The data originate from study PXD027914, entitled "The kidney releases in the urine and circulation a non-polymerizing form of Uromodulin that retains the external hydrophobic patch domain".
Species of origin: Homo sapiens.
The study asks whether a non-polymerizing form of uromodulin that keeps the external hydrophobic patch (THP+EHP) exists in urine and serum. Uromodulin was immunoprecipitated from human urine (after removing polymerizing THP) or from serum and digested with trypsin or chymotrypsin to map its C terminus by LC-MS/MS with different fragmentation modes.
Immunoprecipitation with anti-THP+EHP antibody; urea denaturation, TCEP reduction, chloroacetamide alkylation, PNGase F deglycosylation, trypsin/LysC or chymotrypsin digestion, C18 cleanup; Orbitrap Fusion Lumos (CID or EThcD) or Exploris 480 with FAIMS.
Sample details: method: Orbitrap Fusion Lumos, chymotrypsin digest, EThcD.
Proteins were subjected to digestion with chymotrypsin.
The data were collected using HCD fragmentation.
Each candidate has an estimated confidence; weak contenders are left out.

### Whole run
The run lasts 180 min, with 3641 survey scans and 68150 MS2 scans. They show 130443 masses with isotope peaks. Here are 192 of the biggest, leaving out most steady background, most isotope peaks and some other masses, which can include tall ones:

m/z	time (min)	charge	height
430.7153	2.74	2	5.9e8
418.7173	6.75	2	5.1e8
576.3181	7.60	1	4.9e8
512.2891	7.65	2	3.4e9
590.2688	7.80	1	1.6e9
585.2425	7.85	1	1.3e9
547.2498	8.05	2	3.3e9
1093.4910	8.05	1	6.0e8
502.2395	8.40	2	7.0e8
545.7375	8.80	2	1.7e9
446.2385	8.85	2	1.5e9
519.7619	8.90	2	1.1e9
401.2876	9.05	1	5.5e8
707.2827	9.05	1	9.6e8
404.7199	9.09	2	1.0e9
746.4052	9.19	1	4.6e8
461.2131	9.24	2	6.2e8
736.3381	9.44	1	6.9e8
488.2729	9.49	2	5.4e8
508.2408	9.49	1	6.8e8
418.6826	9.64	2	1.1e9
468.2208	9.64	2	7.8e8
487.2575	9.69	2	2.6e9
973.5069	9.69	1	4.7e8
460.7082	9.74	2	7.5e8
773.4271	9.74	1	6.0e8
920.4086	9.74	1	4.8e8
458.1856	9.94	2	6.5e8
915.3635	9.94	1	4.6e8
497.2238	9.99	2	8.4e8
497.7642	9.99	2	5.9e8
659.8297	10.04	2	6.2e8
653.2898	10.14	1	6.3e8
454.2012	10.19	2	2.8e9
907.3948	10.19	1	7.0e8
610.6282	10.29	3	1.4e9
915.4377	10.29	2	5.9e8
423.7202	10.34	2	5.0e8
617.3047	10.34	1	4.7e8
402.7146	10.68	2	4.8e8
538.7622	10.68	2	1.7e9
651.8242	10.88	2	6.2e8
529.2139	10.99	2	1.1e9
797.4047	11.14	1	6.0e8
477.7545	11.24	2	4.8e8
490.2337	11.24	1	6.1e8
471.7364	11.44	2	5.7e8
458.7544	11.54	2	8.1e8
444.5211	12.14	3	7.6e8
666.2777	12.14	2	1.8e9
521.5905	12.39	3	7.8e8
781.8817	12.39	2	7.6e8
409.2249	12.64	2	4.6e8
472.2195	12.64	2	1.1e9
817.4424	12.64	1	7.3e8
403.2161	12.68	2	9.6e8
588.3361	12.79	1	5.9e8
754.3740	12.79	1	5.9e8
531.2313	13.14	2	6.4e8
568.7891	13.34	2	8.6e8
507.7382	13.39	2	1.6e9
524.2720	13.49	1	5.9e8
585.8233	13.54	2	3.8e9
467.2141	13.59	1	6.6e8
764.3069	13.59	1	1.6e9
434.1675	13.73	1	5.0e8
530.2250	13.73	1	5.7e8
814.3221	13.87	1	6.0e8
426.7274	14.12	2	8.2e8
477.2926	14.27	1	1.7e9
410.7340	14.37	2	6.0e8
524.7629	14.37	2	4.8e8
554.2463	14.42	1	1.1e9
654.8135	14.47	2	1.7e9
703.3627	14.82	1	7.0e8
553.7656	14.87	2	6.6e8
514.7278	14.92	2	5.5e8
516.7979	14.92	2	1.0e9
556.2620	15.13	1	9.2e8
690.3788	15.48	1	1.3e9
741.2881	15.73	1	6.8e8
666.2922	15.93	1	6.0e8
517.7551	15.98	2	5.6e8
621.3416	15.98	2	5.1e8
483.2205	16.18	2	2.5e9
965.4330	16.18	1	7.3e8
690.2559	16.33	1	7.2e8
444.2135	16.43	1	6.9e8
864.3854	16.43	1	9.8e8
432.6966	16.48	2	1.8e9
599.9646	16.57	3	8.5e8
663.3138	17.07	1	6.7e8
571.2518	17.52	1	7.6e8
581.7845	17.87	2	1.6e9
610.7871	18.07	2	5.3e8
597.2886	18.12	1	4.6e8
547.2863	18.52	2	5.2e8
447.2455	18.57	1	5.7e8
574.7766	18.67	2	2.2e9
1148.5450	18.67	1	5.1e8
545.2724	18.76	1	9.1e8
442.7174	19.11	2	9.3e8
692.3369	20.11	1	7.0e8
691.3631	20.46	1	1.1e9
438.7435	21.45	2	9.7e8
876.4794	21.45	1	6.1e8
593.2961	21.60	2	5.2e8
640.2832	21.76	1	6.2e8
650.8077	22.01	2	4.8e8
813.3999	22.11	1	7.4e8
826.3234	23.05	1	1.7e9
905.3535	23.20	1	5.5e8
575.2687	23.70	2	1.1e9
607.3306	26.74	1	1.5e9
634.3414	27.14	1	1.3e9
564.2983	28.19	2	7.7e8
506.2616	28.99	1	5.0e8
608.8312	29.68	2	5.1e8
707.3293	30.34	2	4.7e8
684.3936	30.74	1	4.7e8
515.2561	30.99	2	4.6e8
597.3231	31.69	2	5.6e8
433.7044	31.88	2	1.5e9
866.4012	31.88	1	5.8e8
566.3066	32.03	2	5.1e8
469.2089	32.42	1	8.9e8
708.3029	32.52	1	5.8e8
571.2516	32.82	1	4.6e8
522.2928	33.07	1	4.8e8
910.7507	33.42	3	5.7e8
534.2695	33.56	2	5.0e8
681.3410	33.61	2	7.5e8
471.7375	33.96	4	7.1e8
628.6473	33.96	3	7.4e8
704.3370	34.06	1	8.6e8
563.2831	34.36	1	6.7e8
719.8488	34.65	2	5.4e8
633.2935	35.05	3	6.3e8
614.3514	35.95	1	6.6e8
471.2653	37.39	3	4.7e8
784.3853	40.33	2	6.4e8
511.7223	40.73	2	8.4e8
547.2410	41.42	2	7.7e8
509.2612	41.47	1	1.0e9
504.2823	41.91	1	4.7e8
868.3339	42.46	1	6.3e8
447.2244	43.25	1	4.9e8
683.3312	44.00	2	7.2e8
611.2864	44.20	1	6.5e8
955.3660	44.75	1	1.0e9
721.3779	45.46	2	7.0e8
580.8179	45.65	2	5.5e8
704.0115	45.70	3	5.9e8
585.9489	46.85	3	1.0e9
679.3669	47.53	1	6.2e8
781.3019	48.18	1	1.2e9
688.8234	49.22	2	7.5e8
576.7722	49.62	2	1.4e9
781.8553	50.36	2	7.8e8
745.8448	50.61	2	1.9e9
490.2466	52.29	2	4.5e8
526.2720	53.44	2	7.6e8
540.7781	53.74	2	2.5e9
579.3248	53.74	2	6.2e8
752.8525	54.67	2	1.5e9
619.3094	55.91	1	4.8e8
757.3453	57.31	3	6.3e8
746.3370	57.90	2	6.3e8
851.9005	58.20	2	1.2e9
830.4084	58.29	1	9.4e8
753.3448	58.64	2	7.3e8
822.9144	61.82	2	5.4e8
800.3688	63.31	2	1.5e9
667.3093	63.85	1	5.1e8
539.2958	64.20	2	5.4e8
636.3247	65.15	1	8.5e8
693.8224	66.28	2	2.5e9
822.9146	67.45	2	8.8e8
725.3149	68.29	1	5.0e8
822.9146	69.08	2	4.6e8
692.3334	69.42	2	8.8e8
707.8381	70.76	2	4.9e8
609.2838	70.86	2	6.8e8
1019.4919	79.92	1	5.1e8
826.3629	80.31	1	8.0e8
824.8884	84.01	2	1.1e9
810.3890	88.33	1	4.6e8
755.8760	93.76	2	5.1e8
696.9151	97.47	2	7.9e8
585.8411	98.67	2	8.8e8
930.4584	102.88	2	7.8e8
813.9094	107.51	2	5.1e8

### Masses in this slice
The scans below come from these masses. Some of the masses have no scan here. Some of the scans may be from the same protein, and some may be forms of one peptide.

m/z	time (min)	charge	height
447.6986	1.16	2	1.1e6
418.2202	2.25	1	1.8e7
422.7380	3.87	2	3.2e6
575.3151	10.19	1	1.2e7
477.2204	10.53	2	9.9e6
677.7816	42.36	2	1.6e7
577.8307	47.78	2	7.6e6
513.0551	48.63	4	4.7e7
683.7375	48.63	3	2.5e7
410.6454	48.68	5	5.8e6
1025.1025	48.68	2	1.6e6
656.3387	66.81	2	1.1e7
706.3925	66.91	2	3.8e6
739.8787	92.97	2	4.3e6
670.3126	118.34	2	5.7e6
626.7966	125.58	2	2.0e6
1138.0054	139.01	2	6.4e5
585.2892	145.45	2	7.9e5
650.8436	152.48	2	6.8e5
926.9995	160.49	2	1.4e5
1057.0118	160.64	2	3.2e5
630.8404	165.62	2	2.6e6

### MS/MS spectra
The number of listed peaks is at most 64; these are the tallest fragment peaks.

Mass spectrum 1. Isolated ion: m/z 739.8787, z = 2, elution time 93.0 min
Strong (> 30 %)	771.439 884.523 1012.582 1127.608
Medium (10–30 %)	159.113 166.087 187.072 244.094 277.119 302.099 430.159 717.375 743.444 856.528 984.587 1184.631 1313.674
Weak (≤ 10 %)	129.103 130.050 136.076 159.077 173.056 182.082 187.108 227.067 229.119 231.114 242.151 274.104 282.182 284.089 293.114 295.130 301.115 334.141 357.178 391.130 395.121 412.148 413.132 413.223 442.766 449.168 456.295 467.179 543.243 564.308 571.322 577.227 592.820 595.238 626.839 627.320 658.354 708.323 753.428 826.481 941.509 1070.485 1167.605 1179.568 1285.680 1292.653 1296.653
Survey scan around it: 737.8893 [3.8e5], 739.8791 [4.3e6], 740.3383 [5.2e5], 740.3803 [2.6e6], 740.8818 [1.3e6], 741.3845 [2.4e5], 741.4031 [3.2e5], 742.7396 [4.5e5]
Peptide call: SVIRDSLLQDGEF (99%)
Fragment assignments:
884.523 b8
1012.582 b9
771.439 b7
1127.608 b10
1184.631 b11
302.099 internal DGE
166.087 y1
277.119 y2-H2O
1313.674 b12
856.528 a8
187.072 internal GE
743.444 a7
159.113 a2
244.094 internal QD
430.159 internal QDGE
984.587 a9
658.354 b6
173.056 internal DG
595.238 y5
284.089 internal DGE-H2O
187.108 b2
577.227 y5-H2O
301.115 internal QDG
242.151 internal LQ
456.295 b4
357.178 internal LQD
571.322 b5
1292.653 y11
1179.568 y10
1285.680 a12
592.820 b11^2+
467.179 y4
753.428 b7-H2O
708.323 y6
1167.605 b11-NH3
159.077 internal GE-CO
282.182 b3-H2O
564.308 b10^2+
449.168 y4-H2O
334.141 y3-H2O
1296.653 b12-NH3
295.130 y2
442.766 b8^2+

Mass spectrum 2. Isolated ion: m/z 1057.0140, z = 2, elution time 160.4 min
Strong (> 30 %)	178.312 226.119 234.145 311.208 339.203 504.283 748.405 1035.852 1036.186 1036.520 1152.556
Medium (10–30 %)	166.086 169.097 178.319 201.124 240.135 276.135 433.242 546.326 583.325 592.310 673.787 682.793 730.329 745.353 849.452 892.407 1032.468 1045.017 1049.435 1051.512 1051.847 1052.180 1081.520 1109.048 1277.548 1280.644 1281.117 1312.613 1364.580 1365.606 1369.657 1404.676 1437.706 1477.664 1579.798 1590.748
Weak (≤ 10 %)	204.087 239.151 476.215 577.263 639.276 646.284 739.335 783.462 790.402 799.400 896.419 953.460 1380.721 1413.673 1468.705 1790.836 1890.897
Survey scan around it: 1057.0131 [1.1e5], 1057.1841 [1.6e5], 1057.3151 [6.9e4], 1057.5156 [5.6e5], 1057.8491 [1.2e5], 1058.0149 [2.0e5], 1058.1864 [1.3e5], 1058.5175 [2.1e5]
Peptide call: AFQETSVESAVDTPFPAGIF (90%)
Fragment assignments:
504.283 y5
748.405 y7
339.203 internal PAGI
226.119 internal PAG
745.353 b7-H2O
583.325 internal PFPAGI
849.452 y8
892.407 b8
1032.468 b10-H2O
166.086 y1
577.263 b5
646.284 b6-H2O
476.215 b4

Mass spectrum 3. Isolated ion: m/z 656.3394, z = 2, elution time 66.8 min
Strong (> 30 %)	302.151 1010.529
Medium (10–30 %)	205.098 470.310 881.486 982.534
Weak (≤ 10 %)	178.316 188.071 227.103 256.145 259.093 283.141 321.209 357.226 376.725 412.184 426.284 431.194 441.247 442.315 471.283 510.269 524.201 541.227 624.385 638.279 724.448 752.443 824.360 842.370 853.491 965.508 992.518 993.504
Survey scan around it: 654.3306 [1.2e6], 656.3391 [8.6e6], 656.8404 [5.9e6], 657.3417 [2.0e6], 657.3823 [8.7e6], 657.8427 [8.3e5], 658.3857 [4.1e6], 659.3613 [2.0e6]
Peptide call: RVTLPGQEEPW (99%)
Fragment assignments:
302.151 y2
1010.529 b9
982.534 a9
470.310 b4
881.486 b8
205.098 y1
752.443 b7
842.370 y7
541.227 internal PGQEE
442.315 a4
853.491 a8
624.385 b6
357.226 b3
412.184 internal PGQE
993.504 b9-NH3
441.247 b8^2+
283.141 internal PGQ
724.448 a7
259.093 internal EE
376.725 b7^2+
227.103 internal EP
824.360 y7-H2O
638.279 internal PGQEEP
431.194 y3
992.518 b9-H2O

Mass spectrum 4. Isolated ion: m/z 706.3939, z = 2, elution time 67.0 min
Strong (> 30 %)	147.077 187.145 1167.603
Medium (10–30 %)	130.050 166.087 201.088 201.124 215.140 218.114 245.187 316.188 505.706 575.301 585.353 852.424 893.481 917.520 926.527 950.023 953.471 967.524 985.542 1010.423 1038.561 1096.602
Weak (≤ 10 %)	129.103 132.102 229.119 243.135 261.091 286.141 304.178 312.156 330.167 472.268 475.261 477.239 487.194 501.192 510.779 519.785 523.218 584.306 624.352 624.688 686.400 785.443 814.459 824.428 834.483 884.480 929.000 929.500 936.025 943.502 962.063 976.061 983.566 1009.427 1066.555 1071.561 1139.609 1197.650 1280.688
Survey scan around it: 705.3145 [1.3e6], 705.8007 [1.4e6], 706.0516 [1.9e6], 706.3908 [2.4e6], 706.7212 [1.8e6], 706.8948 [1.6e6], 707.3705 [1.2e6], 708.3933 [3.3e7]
Peptide call: TLTPRPATEAELL (95%)
Fragment assignments:
1167.603 b11
187.145 a2
215.140 b2
245.187 y2
1038.561 b10
967.524 b9
1096.602 y10
575.301 b11-H2O^2+
316.188 b3
1139.609 a11
510.779 b10-H2O^2+
584.306 b11^2+
1197.650 y11
519.785 b10^2+
1280.688 b12
132.102 y1
475.261 b9-H2O^2+

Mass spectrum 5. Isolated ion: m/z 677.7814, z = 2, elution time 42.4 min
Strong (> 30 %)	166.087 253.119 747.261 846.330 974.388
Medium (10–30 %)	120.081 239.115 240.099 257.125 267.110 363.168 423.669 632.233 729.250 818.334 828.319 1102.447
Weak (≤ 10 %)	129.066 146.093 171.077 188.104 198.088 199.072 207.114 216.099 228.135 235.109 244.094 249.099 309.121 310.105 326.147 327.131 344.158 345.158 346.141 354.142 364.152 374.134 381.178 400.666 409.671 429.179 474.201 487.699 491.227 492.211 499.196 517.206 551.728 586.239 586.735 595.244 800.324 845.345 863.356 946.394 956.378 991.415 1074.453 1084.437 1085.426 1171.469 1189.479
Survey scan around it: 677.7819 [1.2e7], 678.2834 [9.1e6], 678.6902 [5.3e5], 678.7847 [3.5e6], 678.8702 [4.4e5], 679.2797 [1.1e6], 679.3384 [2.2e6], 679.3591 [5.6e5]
Peptide call: HESYDDVQQSF (99%)
Fragment assignments:
747.261 b6
846.330 b7
974.388 b8
253.119 y2
166.087 y1
363.168 y3-H2O
267.110 b2
1102.447 b9
818.334 a7
120.081 imm(F)
632.233 b5
828.319 b7-H2O
729.250 b6-H2O
257.125 internal QQ
423.669 b7^2+
239.115 a2
216.099 internal QS
381.178 y3
491.227 y4-H2O
551.728 b9^2+
956.378 b8-H2O
198.088 internal QS-H2O
235.109 y2-H2O
517.206 b4
595.244 b10^2+
946.394 a8
364.152 y3-NH3
374.134 b6^2+
354.142 b3
228.135 internal VQ
1085.426 b9-NH3
249.099 b2-H2O
492.211 y4-NH3
487.699 b8^2+
188.104 internal QS-CO
326.147 a3
1171.469 b10-H2O
1084.437 b9-H2O
344.158 internal QQS
499.196 b4-H2O
586.735 b10-NH3^2+
1189.479 b10
586.239 b10-H2O^2+
1074.453 a9

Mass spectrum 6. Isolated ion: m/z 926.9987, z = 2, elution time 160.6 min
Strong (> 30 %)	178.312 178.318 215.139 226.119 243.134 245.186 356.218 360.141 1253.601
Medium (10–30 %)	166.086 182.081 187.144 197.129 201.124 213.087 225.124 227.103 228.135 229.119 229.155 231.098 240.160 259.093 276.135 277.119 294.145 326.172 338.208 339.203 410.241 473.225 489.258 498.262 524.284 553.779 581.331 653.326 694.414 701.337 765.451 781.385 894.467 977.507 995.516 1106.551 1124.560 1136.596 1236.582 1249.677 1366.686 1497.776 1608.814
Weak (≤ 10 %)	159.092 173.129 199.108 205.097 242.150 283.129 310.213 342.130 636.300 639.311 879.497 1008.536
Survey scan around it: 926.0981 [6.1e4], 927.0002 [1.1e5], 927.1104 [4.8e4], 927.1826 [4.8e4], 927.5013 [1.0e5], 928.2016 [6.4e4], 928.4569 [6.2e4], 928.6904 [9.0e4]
Peptide call: ELIPQIANEQLTEELL (99%)
Fragment assignments:
243.134 b2
215.139 a2
245.186 y2
356.218 b3
360.141 internal TEE
1136.596 b10
1249.677 b11
339.203 internal IPQ
694.414 b6
1497.776 y13
581.331 b5
410.241 internal PQIA
653.326 internal PQIANE
225.124 b2-H2O
765.451 b7
473.225 internal LTEE
338.208 b3-H2O
524.284 internal PQIAN
1608.814 b14
879.497 b8
1008.536 b9
342.130 internal TEE-H2O

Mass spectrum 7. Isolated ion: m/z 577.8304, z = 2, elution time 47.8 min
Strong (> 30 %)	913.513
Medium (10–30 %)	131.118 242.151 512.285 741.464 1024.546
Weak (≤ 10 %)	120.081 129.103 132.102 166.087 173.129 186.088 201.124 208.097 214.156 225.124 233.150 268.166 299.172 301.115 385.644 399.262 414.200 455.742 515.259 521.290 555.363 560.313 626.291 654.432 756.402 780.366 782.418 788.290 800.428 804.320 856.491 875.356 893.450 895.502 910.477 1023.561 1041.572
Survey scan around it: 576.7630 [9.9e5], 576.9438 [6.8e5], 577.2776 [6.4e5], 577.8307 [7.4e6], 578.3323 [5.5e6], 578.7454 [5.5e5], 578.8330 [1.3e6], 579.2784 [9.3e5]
Peptide call: IQGDSVRPGIL (99%)
Fragment assignments:
913.513 y9
512.285 b10^2+
242.151 b2
741.464 y7
1024.546 y10-NH3
225.124 b2-NH3
1041.572 y10
856.491 y8
399.262 y4
555.363 y5
893.450 b9-NH3
132.102 y1
756.402 b7
654.432 y6
299.172 b3
521.290 y10^2+
214.156 a2
268.166 internal PGI
1023.561 b10
895.502 y9-H2O
186.088 internal QG
910.477 b9
455.742 b9^2+
301.115 internal QGD
414.200 b4

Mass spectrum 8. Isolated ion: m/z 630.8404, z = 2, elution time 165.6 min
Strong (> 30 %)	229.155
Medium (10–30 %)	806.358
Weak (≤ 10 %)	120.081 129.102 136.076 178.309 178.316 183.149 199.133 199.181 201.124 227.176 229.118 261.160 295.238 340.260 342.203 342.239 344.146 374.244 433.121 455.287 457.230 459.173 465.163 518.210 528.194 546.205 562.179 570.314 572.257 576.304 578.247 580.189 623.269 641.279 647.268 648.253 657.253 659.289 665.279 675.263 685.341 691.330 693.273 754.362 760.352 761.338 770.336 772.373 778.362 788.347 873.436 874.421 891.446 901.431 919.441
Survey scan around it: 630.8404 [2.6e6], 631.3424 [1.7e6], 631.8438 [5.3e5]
Peptide call: LIFSDDDLLPL (99%)
Fragment assignments:
229.155 y2
806.358 b7
199.181 a2
919.441 b8
227.176 b2
788.347 b7-H2O
457.230 internal DDLL
901.431 b8-H2O
433.121 internal SDDD
120.081 imm(F)
778.362 a7
891.446 a8
342.203 internal DLL
201.124 internal DL-CO
344.146 internal DDL
465.163 internal FSDD
374.244 b3
459.173 internal DDDL
342.239 y3
691.330 b6
229.118 internal DL
261.160 internal IF
576.304 b5

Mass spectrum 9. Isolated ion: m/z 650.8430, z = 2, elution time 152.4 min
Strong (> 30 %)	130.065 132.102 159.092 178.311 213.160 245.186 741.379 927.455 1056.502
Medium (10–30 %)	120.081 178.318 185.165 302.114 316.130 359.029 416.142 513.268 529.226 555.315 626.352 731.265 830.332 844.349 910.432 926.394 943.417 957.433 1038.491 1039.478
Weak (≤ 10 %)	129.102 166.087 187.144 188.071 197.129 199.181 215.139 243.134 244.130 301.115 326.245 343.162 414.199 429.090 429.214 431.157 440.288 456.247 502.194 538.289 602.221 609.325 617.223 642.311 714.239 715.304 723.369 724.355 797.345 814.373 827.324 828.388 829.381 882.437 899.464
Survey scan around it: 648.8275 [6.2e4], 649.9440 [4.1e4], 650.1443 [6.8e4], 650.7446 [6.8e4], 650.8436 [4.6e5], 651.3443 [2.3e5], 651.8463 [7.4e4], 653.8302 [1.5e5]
Peptide call: VLINDADWELL (99%)
Fragment assignments:
245.186 y2
132.102 y1
741.379 b7
1056.502 b9
213.160 b2
159.092 imm(W)
927.455 b8
185.165 a2
416.142 internal NDAD
1039.478 b9-NH3
316.130 internal WE
1038.491 b9-H2O
910.432 b8-NH3
555.315 b5
957.433 y8-H2O
302.114 internal DW
626.352 b6
431.157 internal DWE
343.162 internal IND
326.245 b3
243.134 internal EL
609.325 b6-NH3
414.199 internal INDA
215.139 internal EL-CO
502.194 internal ADWE
440.288 b4
724.355 b7-NH3
301.115 internal NDA
899.464 a8
456.247 internal LIND
538.289 b5-NH3
429.214 internal WEL
723.369 b7-H2O

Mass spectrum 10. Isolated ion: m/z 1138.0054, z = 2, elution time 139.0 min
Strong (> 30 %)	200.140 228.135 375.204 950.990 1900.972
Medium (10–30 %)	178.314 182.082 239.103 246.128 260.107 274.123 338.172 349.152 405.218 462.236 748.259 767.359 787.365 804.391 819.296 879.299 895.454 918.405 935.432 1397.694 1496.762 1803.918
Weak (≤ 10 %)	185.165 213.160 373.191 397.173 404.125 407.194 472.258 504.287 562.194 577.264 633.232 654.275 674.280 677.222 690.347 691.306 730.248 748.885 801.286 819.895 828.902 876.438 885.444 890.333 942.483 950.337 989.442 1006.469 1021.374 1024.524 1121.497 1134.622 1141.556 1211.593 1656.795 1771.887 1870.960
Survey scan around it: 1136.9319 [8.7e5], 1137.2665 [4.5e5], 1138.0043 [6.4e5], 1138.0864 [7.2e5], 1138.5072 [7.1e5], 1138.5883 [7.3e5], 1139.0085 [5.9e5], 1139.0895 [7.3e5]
Peptide call: NAYIDNLMADGTC[Carbamidomethyl]QDAAIVGY (99%)
Fragment assignments:
804.391 b7
349.152 b3
787.365 b7-NH3
239.103 y2
338.172 y3
918.405 b8-NH3
935.432 b8
182.082 y1
462.236 b4
989.442 b9-NH3
674.280 b6-NH3
1006.469 b9
1121.497 b10
690.347 y7-H2O
691.306 b6
404.125 internal C[Carbamidomethyl]QD
577.264 b5

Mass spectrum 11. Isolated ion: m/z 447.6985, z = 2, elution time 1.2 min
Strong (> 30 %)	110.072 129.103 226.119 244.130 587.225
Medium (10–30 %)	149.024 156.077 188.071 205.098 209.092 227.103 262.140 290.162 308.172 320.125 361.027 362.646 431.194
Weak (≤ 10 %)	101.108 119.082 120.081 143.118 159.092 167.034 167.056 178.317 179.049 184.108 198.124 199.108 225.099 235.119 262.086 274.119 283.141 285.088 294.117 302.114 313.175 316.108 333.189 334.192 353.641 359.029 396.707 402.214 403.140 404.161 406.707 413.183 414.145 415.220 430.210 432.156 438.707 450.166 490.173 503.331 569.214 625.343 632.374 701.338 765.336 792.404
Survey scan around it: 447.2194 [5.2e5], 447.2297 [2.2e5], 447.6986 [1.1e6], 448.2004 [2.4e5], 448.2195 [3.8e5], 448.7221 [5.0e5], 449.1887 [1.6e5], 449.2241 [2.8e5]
Peptide call: no peptide assigned

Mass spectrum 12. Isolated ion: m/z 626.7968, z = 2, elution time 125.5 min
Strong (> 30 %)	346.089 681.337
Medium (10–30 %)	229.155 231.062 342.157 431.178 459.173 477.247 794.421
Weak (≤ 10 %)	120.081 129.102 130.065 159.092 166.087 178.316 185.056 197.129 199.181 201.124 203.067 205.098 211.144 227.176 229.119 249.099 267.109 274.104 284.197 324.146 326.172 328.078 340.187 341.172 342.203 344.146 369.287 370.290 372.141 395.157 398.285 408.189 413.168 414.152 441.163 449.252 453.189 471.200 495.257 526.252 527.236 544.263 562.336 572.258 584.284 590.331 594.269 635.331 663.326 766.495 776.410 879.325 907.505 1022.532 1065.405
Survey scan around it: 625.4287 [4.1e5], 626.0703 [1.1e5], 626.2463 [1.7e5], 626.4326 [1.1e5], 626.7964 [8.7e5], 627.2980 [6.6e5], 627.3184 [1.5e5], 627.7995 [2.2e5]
Peptide call: DDDLLPLEHW (99%)
Fragment assignments:
681.337 y5
346.089 b3
459.173 b4
794.421 y6
342.157 y2
477.247 internal PLEH
231.062 b2
431.178 a4
471.200 y3
663.326 y5-H2O
203.067 a2
229.119 internal DL
1022.532 y8
267.109 internal EH
907.505 y7
572.258 b5
544.263 a5
344.146 internal DDL
328.078 b3-H2O
584.284 y4
201.124 internal DL-CO
453.189 y3-H2O
441.163 b4-H2O
340.187 internal PLE
227.176 internal LL
159.092 imm(W)
776.410 y6-H2O
249.099 internal EH-H2O
324.146 y2-H2O
199.181 internal LL-CO
342.203 internal DLL
341.172 y5^2+
205.098 y1
211.144 internal LP

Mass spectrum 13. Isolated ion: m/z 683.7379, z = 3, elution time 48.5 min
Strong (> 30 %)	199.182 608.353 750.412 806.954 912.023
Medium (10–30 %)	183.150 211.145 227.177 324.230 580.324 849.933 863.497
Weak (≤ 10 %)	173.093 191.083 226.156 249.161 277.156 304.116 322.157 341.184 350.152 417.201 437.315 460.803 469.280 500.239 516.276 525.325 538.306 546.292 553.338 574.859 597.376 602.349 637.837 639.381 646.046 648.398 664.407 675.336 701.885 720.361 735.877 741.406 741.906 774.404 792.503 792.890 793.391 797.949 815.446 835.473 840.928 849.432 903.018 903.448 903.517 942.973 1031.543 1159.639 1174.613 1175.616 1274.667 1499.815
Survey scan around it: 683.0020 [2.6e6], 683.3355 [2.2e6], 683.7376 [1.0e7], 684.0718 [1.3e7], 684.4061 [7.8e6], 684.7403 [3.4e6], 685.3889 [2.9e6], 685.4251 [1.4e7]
Peptide call: LLPILPKDKKEVEIREE (99%)
Fragment assignments:
608.353 y15^3+
912.023 y15^2+
750.412 y12^2+
806.954 y13^2+
199.182 a2
211.145 internal LP
183.150 internal LP-CO
580.324 y9^2+
324.230 b3
227.177 b2
863.497 y14^2+
903.448 y7
774.404 y6
546.292 y4
664.407 internal PILPKD
675.336 y5
1499.815 y12
646.046 y16^3+
1031.543 y8
516.276 y8^2+
1159.639 y9
226.156 internal PK
469.280 internal PKDK
437.315 b4
1274.667 y10
701.885 y11^2+
341.184 internal PKD
597.376 internal PKDKK
903.517 y15-NH3^2+
797.949 y13-H2O^2+
741.406 y12-H2O^2+
741.906 y12-H2O^2+ isotope
637.837 y10^2+
903.018 y15-H2O^2+

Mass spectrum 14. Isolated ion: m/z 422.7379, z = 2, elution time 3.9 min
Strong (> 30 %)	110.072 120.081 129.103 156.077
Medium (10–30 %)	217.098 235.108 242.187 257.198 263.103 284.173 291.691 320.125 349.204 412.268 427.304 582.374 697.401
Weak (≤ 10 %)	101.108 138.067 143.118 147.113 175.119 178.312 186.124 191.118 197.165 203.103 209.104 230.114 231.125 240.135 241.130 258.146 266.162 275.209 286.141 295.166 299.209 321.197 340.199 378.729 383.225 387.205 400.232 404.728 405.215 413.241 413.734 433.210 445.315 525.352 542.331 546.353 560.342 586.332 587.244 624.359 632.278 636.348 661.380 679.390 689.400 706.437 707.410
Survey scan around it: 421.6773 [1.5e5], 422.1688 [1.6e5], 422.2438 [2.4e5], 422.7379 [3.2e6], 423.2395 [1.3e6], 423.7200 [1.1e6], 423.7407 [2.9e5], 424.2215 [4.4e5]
Peptide call: FDGIKKH (99%)
Fragment assignments:
120.081 imm(F)
156.077 y1
110.072 imm(H)
582.374 y5
291.691 y5^2+
235.108 a2
697.401 y6
257.198 internal KK
349.204 y6^2+
263.103 b2
320.125 b3
412.268 y3
284.173 y2
242.187 internal IK
427.304 internal GIKK
413.734 prec-H2O^2+
405.215 a4
689.400 b6
340.199 y6-H2O^2+
433.210 b4
286.141 internal DGI
679.390 y6-H2O
299.209 internal GIK
266.162 y2-H2O
525.352 y4
138.067 y1-H2O
101.108 imm(K)

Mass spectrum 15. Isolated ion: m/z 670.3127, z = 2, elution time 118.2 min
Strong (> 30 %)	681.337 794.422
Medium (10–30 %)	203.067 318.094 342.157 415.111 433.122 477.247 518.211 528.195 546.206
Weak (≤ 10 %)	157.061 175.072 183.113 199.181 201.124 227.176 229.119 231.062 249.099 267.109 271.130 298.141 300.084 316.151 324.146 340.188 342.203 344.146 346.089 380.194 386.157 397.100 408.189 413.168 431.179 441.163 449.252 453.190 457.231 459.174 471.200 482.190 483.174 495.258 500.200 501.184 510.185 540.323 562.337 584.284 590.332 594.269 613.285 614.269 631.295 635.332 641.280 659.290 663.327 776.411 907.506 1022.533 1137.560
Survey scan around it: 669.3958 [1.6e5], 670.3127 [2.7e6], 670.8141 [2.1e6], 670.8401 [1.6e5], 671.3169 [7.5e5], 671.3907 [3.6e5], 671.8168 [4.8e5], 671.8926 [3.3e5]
Compared with scan 12, the neutral mass is about 87.03 Da heavier. Recurring here: scan 12's y2, y3, y4, y5, y6, y7 and y8. Shifted by that mass: that scan's b2 to 318.094 (b3 here), b3 to 433.122 (b4 here), b4 to 546.206 (b5 here), b5 to 659.290 (b6 here).
Peptide call: SDDDLLPLEHW (99%)
Fragment assignments:
681.337 y5
794.422 y6
433.122 b4
342.157 y2
546.206 b5
477.247 internal PLEH
203.067 b2
518.211 a5
528.195 b5-H2O
318.094 b3
415.111 b4-H2O
344.146 internal DDL
471.200 y3
1137.560 y9
907.506 y7
175.072 a2
663.327 y5-H2O
346.089 internal DDD
1022.533 y8
659.290 b6
267.109 internal EH
641.280 b6-H2O
631.295 a6
584.284 y4
229.119 internal DL
201.124 internal DL-CO
340.188 internal PLE
453.190 y3-H2O
459.174 internal DDDL
231.062 internal DD
776.411 y6-H2O
324.146 y2-H2O
300.084 b3-H2O
457.231 internal DDLL
249.099 internal EH-H2O
227.176 internal LL
199.181 internal LL-CO
380.194 internal LEH
342.203 internal DLL

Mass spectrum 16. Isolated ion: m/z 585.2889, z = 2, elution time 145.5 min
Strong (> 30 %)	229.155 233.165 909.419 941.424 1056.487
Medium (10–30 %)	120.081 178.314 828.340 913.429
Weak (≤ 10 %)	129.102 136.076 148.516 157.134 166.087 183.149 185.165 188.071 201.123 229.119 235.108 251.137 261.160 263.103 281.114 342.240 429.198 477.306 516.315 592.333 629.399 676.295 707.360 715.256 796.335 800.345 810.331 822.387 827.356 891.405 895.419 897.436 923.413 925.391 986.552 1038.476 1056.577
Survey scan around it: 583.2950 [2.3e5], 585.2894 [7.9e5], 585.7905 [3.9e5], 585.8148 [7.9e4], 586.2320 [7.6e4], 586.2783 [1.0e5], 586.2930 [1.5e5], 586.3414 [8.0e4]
Relative to scan 8, the neutral mass is about 91.10 Da lighter. The peaks in common include that scan's y2 and y3. Moved by the same mass: that scan's b7 to 715.256 (b6 here), b8 to 828.340 (b7 here).
Peptide call: IFSDDDLLPL with a sodium ion in place of a proton (+21.982 Da) (unlocalised) (90%)
Fragment assignments:
909.419 y8
229.155 y2
941.424 b8
1056.487 y9
233.165 a2
913.429 a8
120.081 imm(F)
828.340 b7
715.256 b6
261.160 b2
707.360 y6
822.387 y7
592.333 y5
800.345 a7
1038.476 b9
923.413 b8-H2O
235.108 internal FS
810.331 b7-H2O
342.240 y3
891.405 y8-H2O

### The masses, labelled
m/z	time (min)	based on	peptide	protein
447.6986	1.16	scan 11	unlabelled	-
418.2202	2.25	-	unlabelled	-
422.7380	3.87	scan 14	FDGIKKH	URM1
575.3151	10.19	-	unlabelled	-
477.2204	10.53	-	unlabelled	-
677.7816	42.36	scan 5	HESYDDVQQSF	MAN1A1
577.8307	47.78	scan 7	IQGDSVRPGIL	URM1
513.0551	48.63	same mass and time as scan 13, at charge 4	LLPILPKDKKEVEIREE	MAN1A1
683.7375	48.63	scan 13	LLPILPKDKKEVEIREE	MAN1A1
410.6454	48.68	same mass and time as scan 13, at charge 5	LLPILPKDKKEVEIREE	MAN1A1
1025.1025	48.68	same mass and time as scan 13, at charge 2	LLPILPKDKKEVEIREE	MAN1A1
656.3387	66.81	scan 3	RVTLPGQEEPW	URM1
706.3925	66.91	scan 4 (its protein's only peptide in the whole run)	TLTPRPATEAELL	HDAC6 (rests on one peptide)
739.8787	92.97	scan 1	SVIRDSLLQDGEF	PFN1
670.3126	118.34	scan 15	SDDDLLPLEHW	MAN1A1
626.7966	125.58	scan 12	DDDLLPLEHW	MAN1A1
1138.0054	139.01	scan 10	NAYIDNLMADGTC[Carbamidomethyl]QDAAIVGY	PFN1
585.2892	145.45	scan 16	IFSDDDLLPL with a sodium ion in place of a proton (+21.982 Da) (unlocalised)	MAN1A1
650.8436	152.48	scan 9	VLINDADWELL	URM1
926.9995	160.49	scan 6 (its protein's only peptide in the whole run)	ELIPQIANEQLTEELL	TOM1 (rests on one peptide)
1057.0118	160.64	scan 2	AFQETSVESAVDTPFPAGIF	RARRES2
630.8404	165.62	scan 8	LIFSDDDLLPL	MAN1A1

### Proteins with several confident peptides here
- Scans 1 and 10: 2 peptides of Profilin-1 (PFN1, P07737). These scans cover residues 5-25 and 72-84 of its 140 residues.
- Scans 3, 7, 9 and 14: 4 peptides of Ubiquitin-related modifier 1 (URM1, Q9BTM9). These scans cover residues 19-36 and 58-79 of its 101 residues.
- Scans 5, 8, 12, 13, 15 and 16: 6 peptides of Mannosyl-oligosaccharide 1,2-alpha-mannosidase IA (MAN1A1, P33908). These scans cover residues 595-605, 616-629 and 637-653 of its 653 residues.